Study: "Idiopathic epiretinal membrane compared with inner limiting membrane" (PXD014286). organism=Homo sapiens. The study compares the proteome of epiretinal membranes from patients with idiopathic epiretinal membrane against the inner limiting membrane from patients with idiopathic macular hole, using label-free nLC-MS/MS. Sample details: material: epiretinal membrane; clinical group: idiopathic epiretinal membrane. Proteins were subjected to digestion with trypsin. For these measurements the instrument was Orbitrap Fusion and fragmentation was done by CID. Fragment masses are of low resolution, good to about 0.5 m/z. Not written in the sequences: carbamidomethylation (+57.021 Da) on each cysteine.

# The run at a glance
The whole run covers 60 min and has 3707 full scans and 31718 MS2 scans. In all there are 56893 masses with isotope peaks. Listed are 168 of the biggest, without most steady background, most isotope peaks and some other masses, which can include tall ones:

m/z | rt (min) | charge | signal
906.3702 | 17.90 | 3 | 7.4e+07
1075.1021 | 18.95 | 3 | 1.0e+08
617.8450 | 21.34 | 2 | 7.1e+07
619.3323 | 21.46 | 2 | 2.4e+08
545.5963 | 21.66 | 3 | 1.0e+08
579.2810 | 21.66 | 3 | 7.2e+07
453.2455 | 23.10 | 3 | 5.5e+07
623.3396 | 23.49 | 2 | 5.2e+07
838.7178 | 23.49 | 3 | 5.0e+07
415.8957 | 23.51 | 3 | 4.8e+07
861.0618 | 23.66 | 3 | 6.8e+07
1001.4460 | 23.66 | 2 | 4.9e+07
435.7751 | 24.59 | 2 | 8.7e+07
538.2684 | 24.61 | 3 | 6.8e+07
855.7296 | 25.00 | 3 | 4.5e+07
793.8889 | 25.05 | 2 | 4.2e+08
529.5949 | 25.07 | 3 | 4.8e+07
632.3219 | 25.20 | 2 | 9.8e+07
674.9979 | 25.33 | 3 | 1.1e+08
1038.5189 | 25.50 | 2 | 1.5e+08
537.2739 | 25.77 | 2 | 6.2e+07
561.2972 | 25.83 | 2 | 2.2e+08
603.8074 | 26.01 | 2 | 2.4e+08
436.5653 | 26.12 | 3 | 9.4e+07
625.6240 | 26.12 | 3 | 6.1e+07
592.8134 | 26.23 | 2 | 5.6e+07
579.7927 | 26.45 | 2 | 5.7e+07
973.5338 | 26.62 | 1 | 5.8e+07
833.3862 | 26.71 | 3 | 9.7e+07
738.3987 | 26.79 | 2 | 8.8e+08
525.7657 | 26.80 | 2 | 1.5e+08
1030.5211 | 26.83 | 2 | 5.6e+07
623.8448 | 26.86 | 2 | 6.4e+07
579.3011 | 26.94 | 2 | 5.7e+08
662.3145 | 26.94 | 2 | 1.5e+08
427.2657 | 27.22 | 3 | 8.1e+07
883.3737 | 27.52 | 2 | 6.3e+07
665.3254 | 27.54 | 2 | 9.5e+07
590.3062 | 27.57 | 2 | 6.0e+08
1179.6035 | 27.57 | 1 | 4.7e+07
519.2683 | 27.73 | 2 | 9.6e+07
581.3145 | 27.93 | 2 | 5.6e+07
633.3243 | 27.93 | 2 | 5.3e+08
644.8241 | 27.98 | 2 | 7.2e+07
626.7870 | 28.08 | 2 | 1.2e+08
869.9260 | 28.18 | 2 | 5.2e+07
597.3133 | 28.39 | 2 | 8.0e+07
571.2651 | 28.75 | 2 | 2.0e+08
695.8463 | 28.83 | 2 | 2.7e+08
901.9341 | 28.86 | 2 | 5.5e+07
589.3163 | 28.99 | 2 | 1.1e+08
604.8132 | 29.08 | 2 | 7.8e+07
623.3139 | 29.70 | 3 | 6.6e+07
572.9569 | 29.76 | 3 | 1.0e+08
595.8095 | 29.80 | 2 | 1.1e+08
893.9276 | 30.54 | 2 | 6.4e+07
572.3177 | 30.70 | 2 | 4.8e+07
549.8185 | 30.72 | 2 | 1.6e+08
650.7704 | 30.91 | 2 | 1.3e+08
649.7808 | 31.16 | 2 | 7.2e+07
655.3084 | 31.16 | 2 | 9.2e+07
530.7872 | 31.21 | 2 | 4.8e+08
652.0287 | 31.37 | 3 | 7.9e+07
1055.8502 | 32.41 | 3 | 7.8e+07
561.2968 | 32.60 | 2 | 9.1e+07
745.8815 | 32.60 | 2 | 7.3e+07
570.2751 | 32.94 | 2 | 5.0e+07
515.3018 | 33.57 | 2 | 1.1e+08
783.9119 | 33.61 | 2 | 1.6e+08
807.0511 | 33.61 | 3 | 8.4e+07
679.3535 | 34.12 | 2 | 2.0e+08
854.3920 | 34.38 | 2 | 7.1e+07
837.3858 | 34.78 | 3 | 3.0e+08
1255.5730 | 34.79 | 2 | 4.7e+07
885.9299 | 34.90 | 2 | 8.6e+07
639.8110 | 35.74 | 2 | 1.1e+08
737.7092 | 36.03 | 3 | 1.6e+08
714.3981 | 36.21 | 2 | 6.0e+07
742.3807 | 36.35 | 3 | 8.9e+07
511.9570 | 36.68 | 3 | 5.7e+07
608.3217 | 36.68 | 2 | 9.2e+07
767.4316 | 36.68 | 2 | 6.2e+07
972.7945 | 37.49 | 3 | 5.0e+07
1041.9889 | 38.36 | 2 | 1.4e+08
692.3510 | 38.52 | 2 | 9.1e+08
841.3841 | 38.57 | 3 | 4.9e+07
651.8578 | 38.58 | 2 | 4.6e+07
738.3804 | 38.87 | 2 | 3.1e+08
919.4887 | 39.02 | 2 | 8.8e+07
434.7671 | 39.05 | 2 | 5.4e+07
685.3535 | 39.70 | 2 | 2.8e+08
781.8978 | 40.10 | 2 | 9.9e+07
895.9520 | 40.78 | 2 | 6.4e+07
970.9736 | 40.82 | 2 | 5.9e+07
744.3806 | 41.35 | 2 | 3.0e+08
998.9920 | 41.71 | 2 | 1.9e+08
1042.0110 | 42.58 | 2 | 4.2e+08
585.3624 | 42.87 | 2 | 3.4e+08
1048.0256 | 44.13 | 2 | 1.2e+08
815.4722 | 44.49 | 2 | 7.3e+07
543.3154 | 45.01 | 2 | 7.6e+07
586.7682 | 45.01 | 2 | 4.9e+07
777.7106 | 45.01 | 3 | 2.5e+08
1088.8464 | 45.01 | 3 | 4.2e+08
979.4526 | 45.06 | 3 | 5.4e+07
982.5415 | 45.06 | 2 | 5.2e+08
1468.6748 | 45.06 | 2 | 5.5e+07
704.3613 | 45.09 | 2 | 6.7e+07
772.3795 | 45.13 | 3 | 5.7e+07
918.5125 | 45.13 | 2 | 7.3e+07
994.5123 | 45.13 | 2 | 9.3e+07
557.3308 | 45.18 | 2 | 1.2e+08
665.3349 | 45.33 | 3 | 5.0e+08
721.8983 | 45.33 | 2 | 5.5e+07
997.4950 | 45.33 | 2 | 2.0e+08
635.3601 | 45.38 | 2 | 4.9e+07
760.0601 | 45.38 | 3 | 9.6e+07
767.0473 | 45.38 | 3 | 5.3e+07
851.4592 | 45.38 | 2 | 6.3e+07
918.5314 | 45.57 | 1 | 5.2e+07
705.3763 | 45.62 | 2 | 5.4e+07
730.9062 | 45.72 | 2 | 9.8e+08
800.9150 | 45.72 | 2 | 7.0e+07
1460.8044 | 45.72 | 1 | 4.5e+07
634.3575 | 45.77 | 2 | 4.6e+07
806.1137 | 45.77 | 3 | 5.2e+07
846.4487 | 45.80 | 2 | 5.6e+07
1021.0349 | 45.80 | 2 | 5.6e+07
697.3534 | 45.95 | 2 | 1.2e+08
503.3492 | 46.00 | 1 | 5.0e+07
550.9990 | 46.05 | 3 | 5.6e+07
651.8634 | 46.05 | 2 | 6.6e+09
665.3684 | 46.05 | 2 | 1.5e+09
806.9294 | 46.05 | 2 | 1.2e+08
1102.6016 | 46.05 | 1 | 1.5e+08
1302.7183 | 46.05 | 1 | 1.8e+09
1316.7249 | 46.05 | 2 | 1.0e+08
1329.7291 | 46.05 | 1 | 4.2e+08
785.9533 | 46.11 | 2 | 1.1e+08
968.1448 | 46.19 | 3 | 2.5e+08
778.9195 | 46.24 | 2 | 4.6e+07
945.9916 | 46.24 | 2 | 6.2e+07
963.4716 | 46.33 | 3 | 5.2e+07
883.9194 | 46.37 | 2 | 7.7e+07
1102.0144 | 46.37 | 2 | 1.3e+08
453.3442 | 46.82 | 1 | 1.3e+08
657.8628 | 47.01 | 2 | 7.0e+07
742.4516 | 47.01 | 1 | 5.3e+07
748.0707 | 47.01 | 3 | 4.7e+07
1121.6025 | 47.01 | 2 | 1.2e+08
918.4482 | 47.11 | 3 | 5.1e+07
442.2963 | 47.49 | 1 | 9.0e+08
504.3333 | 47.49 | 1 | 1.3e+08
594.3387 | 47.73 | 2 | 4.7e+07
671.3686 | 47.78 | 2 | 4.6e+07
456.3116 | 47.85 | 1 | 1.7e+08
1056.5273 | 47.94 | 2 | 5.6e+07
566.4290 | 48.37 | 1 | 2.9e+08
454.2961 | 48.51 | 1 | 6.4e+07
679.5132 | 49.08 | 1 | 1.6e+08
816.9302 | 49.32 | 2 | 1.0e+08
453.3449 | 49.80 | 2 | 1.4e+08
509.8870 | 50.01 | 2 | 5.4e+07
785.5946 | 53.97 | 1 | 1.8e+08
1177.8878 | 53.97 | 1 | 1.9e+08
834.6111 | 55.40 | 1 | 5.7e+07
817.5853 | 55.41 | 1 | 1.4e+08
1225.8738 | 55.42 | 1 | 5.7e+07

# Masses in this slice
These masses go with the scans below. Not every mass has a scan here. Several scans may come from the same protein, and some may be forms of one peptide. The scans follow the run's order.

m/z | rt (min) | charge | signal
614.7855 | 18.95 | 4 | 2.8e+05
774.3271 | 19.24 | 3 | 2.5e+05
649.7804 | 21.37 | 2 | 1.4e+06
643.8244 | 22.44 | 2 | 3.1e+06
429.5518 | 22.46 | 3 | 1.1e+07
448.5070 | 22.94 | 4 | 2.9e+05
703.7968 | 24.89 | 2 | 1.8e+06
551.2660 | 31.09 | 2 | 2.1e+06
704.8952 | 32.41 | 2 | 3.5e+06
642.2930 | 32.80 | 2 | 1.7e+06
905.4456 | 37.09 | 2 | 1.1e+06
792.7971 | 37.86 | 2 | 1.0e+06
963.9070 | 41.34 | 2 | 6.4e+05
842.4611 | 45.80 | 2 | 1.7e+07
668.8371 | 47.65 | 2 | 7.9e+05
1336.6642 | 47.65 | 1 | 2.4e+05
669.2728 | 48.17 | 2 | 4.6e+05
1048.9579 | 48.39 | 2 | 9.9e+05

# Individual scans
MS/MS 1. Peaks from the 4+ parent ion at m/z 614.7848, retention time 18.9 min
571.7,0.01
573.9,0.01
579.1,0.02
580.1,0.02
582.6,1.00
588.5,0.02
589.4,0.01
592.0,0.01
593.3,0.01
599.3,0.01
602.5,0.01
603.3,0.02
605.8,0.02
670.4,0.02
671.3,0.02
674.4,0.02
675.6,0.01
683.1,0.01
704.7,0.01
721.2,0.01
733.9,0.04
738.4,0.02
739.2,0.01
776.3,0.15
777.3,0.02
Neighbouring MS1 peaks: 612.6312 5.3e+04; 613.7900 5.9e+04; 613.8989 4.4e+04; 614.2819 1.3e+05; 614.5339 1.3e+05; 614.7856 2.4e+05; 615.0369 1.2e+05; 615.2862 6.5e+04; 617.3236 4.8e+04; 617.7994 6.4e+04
Best hit: unknown

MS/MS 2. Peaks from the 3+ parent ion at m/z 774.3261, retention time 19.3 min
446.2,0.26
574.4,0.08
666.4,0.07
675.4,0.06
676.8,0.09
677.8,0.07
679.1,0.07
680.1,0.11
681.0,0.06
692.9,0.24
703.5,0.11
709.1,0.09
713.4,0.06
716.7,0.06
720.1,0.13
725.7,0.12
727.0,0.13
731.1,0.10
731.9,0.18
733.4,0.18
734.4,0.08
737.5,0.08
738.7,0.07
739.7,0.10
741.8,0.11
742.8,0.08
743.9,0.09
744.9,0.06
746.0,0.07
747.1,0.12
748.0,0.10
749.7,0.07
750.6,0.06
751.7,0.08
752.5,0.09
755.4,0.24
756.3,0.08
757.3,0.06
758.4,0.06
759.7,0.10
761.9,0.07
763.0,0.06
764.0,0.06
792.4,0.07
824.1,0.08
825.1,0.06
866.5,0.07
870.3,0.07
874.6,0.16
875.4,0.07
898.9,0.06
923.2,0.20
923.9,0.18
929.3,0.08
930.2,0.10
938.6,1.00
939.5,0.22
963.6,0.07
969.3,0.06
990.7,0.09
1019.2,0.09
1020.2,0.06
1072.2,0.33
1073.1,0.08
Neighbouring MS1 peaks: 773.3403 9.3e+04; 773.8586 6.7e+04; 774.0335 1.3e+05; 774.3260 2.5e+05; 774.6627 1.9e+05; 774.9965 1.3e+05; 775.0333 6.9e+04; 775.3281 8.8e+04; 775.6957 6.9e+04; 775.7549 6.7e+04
Best hit: RPDGEGCVDENECQTKPGIC
How sure: 75%
Competing matches: something else (prob. 25%)
From: Fibrillin-1 (FBN1, P35555), if the peptide is right
Identified fragments: 446.2 [y4], 574.4 [y5], 675.4 [y6], 963.6 [y8], 725.7 [y12^2], 680.1 [b12^2], 759.7 [b13^2], 874.6 [b15^2], 938.6 [b16^2], 1072.2 [b19^2], 755.4 [b7-NH3], 756.3 [b7-NH3 isotope]

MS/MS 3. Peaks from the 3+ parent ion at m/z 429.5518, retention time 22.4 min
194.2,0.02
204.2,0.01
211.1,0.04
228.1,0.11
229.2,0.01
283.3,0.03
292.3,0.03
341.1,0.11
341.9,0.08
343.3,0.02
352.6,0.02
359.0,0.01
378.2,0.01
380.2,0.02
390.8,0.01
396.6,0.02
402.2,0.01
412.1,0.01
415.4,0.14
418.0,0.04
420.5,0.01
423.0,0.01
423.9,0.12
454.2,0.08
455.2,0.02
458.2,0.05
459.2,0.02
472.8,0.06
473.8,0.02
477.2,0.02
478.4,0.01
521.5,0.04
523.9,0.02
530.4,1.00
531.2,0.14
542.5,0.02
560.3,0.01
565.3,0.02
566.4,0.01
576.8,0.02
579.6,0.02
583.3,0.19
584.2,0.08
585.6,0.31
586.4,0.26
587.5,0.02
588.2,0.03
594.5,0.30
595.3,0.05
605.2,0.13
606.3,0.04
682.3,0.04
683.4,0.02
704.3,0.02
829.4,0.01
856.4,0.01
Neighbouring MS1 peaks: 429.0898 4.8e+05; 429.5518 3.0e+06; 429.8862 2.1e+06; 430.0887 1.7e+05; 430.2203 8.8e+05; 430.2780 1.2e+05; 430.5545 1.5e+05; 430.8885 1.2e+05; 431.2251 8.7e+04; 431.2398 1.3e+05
Best hit: VQDDFVEIHGK
How sure: 99%
From: Alpha-crystallin A chain (CRYAA, P02489)
Identified fragments: 341.1 [y3], 454.2 [y4], 583.3 [y5], 292.3 [y5^2], 682.3 [y6], 415.4 [y7^2], 472.8 [y8^2], 530.4 [y9^2], 594.5 [y10^2], 228.1 [b2], 458.2 [b4], 605.2 [b5], 211.1 [b2-NH3], 588.2 [b5-NH3], 585.6 [y10-H2O^2 or y10-NH3^2], 423.9 [parent-H2O^3], 455.2 [y4 isotope], 459.2 [b4 isotope], 584.2 [y5 isotope], 606.3 [b5 isotope], 683.4 [y6 isotope]

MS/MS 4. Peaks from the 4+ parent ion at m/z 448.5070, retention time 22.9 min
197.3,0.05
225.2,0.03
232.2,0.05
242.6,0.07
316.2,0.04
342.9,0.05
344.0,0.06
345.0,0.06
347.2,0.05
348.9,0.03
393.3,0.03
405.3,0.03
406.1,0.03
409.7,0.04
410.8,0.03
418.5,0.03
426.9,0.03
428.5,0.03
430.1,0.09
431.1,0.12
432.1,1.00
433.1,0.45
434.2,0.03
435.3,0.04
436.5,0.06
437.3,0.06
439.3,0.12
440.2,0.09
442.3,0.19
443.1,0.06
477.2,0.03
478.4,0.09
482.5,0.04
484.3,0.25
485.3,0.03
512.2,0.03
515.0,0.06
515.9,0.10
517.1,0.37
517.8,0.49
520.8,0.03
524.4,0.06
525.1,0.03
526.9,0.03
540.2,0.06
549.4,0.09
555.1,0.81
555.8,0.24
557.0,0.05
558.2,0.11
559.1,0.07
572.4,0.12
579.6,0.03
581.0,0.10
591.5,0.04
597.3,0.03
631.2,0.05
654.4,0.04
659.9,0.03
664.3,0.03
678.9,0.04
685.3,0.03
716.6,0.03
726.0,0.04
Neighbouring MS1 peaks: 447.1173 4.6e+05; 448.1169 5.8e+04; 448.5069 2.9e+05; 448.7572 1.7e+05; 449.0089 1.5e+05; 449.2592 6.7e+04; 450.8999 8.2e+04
Best hit: KIVIRPEPNLFHDGR
How sure: 99%
From: Laminin subunit alpha-2 (LAMA2, P24043)
Identified fragments: 232.2 [y2], 347.2 [y3], 484.3 [y4], 430.1 [y7^2], 478.4 [y8^2], 555.1 [y14^3], 581.0 [b10^2], 485.3 [y4 isotope]

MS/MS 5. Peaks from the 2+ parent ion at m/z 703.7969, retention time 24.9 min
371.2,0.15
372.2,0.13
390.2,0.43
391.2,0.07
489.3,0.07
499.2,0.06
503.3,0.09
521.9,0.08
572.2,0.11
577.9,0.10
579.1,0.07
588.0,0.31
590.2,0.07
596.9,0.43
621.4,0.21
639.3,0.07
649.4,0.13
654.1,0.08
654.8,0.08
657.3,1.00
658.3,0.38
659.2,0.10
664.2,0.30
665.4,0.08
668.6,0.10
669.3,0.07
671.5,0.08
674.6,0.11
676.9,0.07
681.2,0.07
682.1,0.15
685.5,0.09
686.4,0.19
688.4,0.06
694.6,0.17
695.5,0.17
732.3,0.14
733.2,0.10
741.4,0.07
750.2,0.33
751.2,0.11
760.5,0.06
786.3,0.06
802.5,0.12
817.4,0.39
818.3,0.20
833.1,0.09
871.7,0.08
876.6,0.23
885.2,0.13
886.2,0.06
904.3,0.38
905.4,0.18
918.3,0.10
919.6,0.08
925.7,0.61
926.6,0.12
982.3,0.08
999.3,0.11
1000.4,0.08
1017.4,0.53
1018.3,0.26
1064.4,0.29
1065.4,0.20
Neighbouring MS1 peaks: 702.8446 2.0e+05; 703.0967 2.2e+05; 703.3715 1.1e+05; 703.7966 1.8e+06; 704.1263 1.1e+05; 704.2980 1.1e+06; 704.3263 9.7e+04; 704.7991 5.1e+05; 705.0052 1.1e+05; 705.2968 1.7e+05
Best hit: VDQCSCPAVHSF
How sure: 99%
From: Somatomedin-B and thrombospondin type-1 domain-containing protein (SBSPON, Q8IVN8)
Identified fragments: 390.2 [y3], 489.3 [y4], 657.3 [y6], 817.4 [y7], 904.3 [y8], 1064.4 [y9], 596.9 [y10^2], 503.3 [b4], 590.2 [b5], 750.2 [b6], 918.3 [b8], 1017.4 [b9], 577.9 [b10^2], 621.4 [b11^2], 639.3 [y6-H2O], 572.2 [b5-H2O], 732.3 [b6-H2O], 999.3 [b9-H2O], 694.6 [parent-H2O^2], 391.2 [y3 isotope], 658.3 [y6 isotope], 751.2 [b6 isotope], 818.3 [y7 isotope], 905.4 [y8 isotope], 1018.3 [b9 isotope], 1065.4 [y9 isotope]

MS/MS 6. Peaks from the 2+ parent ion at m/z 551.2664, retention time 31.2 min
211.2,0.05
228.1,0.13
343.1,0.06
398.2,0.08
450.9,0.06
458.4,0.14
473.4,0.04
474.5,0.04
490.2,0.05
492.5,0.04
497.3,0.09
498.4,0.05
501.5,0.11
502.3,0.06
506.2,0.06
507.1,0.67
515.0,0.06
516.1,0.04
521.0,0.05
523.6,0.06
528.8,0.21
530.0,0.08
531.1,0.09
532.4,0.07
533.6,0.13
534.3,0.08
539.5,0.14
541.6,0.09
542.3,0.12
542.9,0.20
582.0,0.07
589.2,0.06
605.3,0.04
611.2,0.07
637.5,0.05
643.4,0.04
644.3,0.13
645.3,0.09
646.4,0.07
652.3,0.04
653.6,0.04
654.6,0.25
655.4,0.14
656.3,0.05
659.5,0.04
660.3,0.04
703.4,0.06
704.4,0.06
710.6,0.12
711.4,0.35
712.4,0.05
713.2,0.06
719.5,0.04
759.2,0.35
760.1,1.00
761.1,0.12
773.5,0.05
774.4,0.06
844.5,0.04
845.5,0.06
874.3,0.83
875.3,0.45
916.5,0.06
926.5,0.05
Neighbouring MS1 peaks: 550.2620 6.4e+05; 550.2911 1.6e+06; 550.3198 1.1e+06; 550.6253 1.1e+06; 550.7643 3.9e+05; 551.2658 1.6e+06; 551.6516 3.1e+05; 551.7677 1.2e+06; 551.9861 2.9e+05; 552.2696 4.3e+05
Against scan 3, this peptide measures about 185.12 Da lighter. Recurring here: that scan's b2 and b5. Moved by the same mass: scan 3's y5 to 398.2 (y3 here), y6 to 497.3 (y4 here).
Best hit: VQDDFVEIH
How sure: 99%
From: Alpha-crystallin A chain (CRYAA, P02489)
Identified fragments: 398.2 [y3], 497.3 [y4], 644.3 [y5], 759.2 [y6], 874.3 [y7], 228.1 [b2], 343.1 [b3], 605.3 [b5], 704.4 [b6], 211.2 [b2-NH3], 542.3 [parent-H2O^2], 875.3 [y7 isotope]

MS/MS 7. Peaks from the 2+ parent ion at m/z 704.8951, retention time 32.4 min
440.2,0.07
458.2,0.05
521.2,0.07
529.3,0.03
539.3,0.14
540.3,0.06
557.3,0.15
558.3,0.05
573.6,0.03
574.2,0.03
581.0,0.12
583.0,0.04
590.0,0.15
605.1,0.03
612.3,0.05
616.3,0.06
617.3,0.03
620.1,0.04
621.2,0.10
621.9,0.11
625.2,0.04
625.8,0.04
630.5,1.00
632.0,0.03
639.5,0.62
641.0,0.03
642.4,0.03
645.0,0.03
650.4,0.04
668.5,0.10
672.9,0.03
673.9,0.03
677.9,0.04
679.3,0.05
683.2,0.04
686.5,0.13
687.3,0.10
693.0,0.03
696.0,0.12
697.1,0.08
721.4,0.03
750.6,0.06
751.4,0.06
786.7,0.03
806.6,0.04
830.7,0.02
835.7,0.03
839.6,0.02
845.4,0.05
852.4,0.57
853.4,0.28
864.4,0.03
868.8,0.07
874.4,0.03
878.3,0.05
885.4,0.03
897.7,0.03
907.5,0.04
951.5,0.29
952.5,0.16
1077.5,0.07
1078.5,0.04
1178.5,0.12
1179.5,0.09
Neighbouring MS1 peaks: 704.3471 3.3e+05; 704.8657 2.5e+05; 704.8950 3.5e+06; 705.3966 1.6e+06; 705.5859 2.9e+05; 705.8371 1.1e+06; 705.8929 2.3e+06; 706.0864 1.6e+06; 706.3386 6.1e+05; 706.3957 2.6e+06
Best hit: GITSVVPSHQATVL
How sure: 99%
From: Ketimine reductase mu-crystallin (CRYM, Q14894)
Identified fragments: 668.5 [y6], 852.4 [y8], 951.5 [y9], 458.2 [b5], 557.3 [b6], 878.3 [b9], 1077.5 [b11], 1178.5 [b12], 590.0 [b12^2], 639.5 [b13^2], 440.2 [b5-H2O], 630.5 [b13-H2O^2], 529.3 [a6], 539.3 [b6-H2O or b11^2], 696.0 [parent-H2O^2], 558.3 [b6 isotope], 853.4 [y8 isotope], 952.5 [y9 isotope], 1078.5 [b11 isotope], 1179.5 [b12 isotope]

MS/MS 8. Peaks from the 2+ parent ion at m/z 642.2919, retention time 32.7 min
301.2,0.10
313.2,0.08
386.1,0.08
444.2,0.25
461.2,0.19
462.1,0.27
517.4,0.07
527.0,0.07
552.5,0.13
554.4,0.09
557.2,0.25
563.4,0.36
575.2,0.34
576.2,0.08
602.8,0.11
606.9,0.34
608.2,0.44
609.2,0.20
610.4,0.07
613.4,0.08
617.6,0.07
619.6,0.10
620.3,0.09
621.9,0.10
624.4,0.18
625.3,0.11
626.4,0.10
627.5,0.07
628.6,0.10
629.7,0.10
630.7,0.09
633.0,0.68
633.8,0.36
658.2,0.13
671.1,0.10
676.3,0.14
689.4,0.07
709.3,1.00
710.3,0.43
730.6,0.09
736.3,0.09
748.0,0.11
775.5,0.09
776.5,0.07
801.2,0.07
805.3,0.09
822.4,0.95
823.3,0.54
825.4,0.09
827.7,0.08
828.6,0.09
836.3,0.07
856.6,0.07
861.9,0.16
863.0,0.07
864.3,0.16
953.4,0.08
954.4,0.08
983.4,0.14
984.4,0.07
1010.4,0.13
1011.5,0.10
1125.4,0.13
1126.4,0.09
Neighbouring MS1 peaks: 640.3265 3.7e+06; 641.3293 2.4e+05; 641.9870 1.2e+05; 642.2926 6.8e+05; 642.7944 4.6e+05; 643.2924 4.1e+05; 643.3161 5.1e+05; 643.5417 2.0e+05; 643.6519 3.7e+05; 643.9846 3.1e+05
Best hit: SADGMLTFCGPK
How sure: 99%
From: Alpha-crystallin A chain (CRYAA, P02489)
Identified fragments: 301.2 [y3], 461.2 [y4], 608.2 [y5], 709.3 [y6], 822.4 [y7], 953.4 [y8], 1010.4 [y9], 1125.4 [y10], 563.4 [y10^2], 462.1 [b5], 575.2 [b6], 676.3 [b7], 983.4 [b9], 313.2 [b4-H2O], 557.2 [b6-H2O], 658.2 [b7-H2O], 444.2 [y4-NH3 or b5-H2O], 805.3 [b8-H2O or y7-NH3], 633.0 [parent-H2O^2], 576.2 [b6 isotope], 609.2 [y5 isotope], 710.3 [y6 isotope], 984.4 [b9 isotope], 1011.5 [y9 isotope], 1126.4 [y10 isotope]

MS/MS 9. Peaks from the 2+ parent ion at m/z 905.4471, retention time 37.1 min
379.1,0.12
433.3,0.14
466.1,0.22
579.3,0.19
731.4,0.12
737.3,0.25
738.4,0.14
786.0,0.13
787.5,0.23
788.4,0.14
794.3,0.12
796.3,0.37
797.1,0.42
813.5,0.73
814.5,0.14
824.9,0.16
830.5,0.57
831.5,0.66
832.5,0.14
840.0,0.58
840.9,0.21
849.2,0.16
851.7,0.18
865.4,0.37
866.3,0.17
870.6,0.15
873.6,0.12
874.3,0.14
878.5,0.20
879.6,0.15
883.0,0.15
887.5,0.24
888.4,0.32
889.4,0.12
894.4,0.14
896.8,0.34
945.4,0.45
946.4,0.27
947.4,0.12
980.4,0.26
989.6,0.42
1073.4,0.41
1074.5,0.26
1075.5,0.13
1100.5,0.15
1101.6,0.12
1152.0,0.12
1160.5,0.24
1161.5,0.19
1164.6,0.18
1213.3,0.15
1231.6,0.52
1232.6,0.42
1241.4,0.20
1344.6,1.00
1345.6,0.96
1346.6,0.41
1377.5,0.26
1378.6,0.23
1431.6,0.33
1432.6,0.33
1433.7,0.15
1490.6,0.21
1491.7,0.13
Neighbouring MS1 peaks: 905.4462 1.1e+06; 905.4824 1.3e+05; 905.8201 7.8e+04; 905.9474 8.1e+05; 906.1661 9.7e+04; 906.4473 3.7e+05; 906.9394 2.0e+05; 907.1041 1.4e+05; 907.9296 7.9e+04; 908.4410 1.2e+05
Best hit: YRLPSNVDQSALSCSL
How sure: 99%
From: Alpha-crystallin A chain (CRYAA, P02489)
Identified fragments: 379.1 [y3], 466.1 [y4], 579.3 [y5], 737.3 [y7], 865.4 [y8], 980.4 [y9], 1377.5 [y13], 1490.6 [y14], 433.3 [b3], 731.4 [b6], 830.5 [b7], 945.4 [b8], 1073.4 [b9], 1160.5 [b10], 1231.6 [b11], 1344.6 [b12], 1431.6 [b13], 796.3 [b14^2], 840.0 [b15^2], 896.8 [parent-H2O^2], 738.4 [y7 isotope], 866.3 [y8 isotope], 946.4 [b8 isotope], 1074.5 [b9 isotope], 1161.5 [b10 isotope], 1232.6 [b11 isotope], 1345.6 [b12 isotope], 1378.6 [y13 isotope], 1432.6 [b13 isotope], 1491.7 [y14 isotope]

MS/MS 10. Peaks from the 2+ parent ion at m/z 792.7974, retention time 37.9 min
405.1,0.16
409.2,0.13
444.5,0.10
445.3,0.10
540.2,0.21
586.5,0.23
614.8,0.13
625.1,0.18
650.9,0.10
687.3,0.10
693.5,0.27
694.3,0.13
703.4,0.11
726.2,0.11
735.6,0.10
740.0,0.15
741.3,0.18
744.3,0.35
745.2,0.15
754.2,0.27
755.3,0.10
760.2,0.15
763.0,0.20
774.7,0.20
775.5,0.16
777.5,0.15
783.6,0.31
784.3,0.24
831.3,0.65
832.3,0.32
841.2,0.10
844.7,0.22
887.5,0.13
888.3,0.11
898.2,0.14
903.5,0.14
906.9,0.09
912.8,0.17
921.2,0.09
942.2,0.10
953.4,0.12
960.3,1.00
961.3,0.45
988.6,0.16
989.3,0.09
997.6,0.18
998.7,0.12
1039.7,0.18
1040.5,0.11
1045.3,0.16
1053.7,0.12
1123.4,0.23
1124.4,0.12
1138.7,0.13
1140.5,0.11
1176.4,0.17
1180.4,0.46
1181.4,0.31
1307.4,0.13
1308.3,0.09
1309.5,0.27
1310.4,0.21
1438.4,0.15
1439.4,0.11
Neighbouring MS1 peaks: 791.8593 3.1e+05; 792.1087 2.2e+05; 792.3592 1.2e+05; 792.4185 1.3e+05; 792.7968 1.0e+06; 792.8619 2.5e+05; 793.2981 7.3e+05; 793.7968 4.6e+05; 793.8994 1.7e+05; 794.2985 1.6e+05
Best hit: CDEGYESGFMMMK
How sure: 99%
From: Fibrillin-1 (FBN1, P35555)
Identified fragments: 409.2 [y3], 540.2 [y4], 687.3 [y5], 744.3 [y6], 831.3 [y7], 960.3 [y8], 1123.4 [y9], 1180.4 [y10], 1309.5 [y11], 405.1 [b3], 625.1 [b5], 754.2 [b6], 841.2 [b7], 898.2 [b8], 1045.3 [b9], 1176.4 [b10], 1307.4 [b11], 1438.4 [b12], 726.2 [a6 or y6-H2O], 783.6 [parent-H2O^2], 745.2 [y6 isotope], 755.3 [b6 isotope], 832.3 [y7 isotope], 961.3 [y8 isotope], 1124.4 [y9 isotope], 1181.4 [y10 isotope], 1308.3 [b11 isotope], 1310.4 [y11 isotope], 1439.4 [b12 isotope]

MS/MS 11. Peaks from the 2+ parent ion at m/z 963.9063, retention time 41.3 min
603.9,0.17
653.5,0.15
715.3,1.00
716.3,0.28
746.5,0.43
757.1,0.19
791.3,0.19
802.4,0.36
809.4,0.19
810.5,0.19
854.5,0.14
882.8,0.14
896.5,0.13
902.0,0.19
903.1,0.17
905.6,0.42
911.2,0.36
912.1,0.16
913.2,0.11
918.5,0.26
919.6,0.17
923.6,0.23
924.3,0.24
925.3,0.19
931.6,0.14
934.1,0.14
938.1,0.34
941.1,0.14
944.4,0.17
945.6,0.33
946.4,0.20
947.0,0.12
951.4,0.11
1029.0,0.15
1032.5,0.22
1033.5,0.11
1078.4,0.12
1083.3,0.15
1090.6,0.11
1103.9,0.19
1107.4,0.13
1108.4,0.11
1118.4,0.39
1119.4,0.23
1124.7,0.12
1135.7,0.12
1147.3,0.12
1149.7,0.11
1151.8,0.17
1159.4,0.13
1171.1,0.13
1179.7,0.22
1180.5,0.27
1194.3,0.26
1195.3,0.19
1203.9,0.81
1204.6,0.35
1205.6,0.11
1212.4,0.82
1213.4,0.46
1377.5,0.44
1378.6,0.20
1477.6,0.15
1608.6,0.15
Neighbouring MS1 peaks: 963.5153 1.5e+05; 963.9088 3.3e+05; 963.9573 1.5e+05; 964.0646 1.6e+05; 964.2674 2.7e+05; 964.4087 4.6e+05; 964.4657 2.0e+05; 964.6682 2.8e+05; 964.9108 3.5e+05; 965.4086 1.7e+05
Best hit: EGYTVCVDCQPPAMNSV
How sure: 85%
Competing matches: something else (prob. 15%)
From: Somatomedin-B and thrombospondin type-1 domain-containing protein (SBSPON, Q8IVN8)
Identified fragments: 715.3 [y7], 1118.4 [y10], 1377.5 [y12], 809.4 [b7], 924.3 [b8], 1212.4 [b10], 1477.6 [b13], 1608.6 [b14], 791.3 [b7-H2O], 716.3 [y7 isotope], 1119.4 [y10 isotope], 1213.4 [b10 isotope], 1378.6 [y12 isotope]

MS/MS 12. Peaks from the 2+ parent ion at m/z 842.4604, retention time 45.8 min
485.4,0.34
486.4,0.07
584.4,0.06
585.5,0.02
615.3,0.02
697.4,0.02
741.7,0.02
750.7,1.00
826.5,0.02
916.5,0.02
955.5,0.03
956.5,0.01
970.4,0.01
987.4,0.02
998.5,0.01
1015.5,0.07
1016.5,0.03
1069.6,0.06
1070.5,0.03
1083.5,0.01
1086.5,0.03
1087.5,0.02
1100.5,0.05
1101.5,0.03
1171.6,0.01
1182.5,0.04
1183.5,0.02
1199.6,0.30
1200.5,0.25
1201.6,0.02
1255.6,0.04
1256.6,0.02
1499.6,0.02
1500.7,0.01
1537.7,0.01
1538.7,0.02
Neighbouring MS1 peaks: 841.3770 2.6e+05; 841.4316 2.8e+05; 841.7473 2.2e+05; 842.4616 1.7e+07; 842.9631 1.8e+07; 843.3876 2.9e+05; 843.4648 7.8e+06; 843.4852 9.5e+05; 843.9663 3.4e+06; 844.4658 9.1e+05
Best hit: ALPFWNEEIVPQIK
How sure: 99%
From: Phosphoglycerate mutase 1 (PGAM1, P18669) (or a close relative)
Identified fragments: 485.4 [y4], 584.4 [y5], 697.4 [y6], 955.5 [y8], 1069.6 [y9], 1255.6 [y10], 750.7 [y12^2], 615.3 [b5], 987.4 [b8], 1100.5 [b9], 1199.6 [b10], 1083.5 [b9-NH3], 1182.5 [b10-NH3], 486.4 [y4 isotope], 585.5 [y5 isotope], 956.5 [y8 isotope], 1070.5 [y9 isotope], 1101.5 [b9 isotope], 1183.5 [b10-NH3 isotope], 1200.5 [b10 isotope], 1256.6 [y10 isotope]

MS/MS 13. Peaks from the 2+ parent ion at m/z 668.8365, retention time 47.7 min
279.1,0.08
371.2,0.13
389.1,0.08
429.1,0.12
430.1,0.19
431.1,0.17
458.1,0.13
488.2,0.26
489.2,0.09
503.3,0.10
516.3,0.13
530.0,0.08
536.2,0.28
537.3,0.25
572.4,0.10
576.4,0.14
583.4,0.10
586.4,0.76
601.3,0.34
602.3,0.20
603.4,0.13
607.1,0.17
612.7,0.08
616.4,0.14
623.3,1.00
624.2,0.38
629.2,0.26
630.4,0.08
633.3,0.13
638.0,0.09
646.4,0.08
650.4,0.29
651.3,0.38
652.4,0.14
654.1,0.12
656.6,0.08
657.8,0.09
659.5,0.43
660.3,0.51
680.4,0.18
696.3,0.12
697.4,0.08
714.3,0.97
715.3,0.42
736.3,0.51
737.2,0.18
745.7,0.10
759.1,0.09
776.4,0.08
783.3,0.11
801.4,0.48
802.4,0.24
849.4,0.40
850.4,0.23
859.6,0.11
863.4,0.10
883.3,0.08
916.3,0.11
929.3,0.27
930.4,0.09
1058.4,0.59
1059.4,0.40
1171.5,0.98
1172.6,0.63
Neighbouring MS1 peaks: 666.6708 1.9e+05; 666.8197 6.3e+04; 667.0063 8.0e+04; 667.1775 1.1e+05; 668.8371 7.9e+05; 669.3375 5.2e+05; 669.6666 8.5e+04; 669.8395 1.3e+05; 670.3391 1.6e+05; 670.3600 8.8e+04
Best hit: ESGDVLLSGAEIF
How sure: 99%
From: Ketimine reductase mu-crystallin (CRYM, Q14894)
Identified fragments: 279.1 [y2], 536.2 [y5], 623.3 [y6], 736.3 [y7], 849.4 [y8], 389.1 [b4], 488.2 [b5], 601.3 [b6], 714.3 [b7], 801.4 [b8], 929.3 [b10], 1058.4 [b11], 1171.5 [b12], 696.3 [b7-H2O], 783.3 [b8-H2O], 659.5 [parent-H2O^2], 489.2 [b5 isotope], 624.2 [y6 isotope], 715.3 [b7 isotope], 737.2 [y7 isotope], 802.4 [b8 isotope], 850.4 [y8 isotope], 930.4 [b10 isotope], 1059.4 [b11 isotope], 1172.6 [b12 isotope]

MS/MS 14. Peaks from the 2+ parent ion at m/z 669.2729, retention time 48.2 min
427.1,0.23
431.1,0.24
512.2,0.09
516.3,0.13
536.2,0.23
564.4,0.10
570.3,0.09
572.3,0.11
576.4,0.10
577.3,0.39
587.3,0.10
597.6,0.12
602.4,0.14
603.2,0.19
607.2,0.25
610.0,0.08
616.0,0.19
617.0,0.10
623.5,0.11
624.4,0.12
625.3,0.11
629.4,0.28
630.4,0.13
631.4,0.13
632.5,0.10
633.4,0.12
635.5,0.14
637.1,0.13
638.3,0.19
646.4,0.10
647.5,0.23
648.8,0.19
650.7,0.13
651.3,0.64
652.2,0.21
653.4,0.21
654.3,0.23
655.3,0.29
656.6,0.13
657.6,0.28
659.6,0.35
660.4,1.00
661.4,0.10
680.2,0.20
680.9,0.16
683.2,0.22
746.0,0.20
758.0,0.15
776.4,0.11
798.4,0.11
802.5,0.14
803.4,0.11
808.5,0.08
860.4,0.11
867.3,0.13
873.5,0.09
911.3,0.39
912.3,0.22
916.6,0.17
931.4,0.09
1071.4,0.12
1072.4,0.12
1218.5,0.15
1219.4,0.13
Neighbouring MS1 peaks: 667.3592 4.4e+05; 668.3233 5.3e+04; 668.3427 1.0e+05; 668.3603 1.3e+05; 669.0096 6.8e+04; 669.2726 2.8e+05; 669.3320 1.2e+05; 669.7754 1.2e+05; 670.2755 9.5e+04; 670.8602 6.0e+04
Best hit: DAGYEFDICFT
How sure: 99%
From: Phosphoglycerate mutase 1 (PGAM1, P18669)
Identified fragments: 427.1 [y3], 655.3 [y5], 931.4 [y7], 536.2 [b5], 683.2 [b6], 911.3 [b8], 1071.4 [b9], 1218.5 [b10], 660.4 [parent-H2O^2], 912.3 [b8 isotope], 1219.4 [b10 isotope]

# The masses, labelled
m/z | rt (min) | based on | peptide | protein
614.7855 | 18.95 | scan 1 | unknown | -
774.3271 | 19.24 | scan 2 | RPDGEGCVDENECQTKPGIC (uncertain) | FBN1, if the peptide is right
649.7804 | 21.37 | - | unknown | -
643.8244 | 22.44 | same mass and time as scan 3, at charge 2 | VQDDFVEIHGK | CRYAA
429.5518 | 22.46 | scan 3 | VQDDFVEIHGK | CRYAA
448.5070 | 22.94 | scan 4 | KIVIRPEPNLFHDGR | LAMA2
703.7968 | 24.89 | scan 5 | VDQCSCPAVHSF | SBSPON
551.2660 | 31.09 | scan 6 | VQDDFVEIH | CRYAA
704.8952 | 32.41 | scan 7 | GITSVVPSHQATVL | CRYM
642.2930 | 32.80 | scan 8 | SADGMLTFCGPK | CRYAA
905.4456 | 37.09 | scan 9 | YRLPSNVDQSALSCSL | CRYAA
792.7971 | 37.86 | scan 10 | CDEGYESGFMMMK | FBN1
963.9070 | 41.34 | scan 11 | EGYTVCVDCQPPAMNSV | SBSPON
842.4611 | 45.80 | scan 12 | ALPFWNEEIVPQIK | PGAM1 (or a close relative)
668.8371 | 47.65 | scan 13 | ESGDVLLSGAEIF | CRYM
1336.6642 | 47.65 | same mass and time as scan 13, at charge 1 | ESGDVLLSGAEIF | CRYM
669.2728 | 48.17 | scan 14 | DAGYEFDICFT | PGAM1
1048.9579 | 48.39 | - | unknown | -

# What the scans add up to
- Scans 3, 6, 8 and 9: 4 peptides of Alpha-crystallin A chain (CRYAA, P02489). These scans cover residues 89-99 and 118-145 of its 173 residues.
- Scans 5 and 11: 2 peptides of Somatomedin-B and thrombospondin type-1 domain-containing protein (SBSPON, Q8IVN8). These scans cover residues 197-213 and 250-261 of its 264 residues.
- Scans 7 and 13: 2 peptides of Ketimine reductase mu-crystallin (CRYM, Q14894). These scans cover residues 84-97 and 257-269 of its 314 residues.
- Scans 12 and 14: 2 peptides of Phosphoglycerate mutase 1 (PGAM1, P18669). These scans cover residues 47-57 and 163-176 of its 254 residues. 1 of the peptides could also come from a close relative.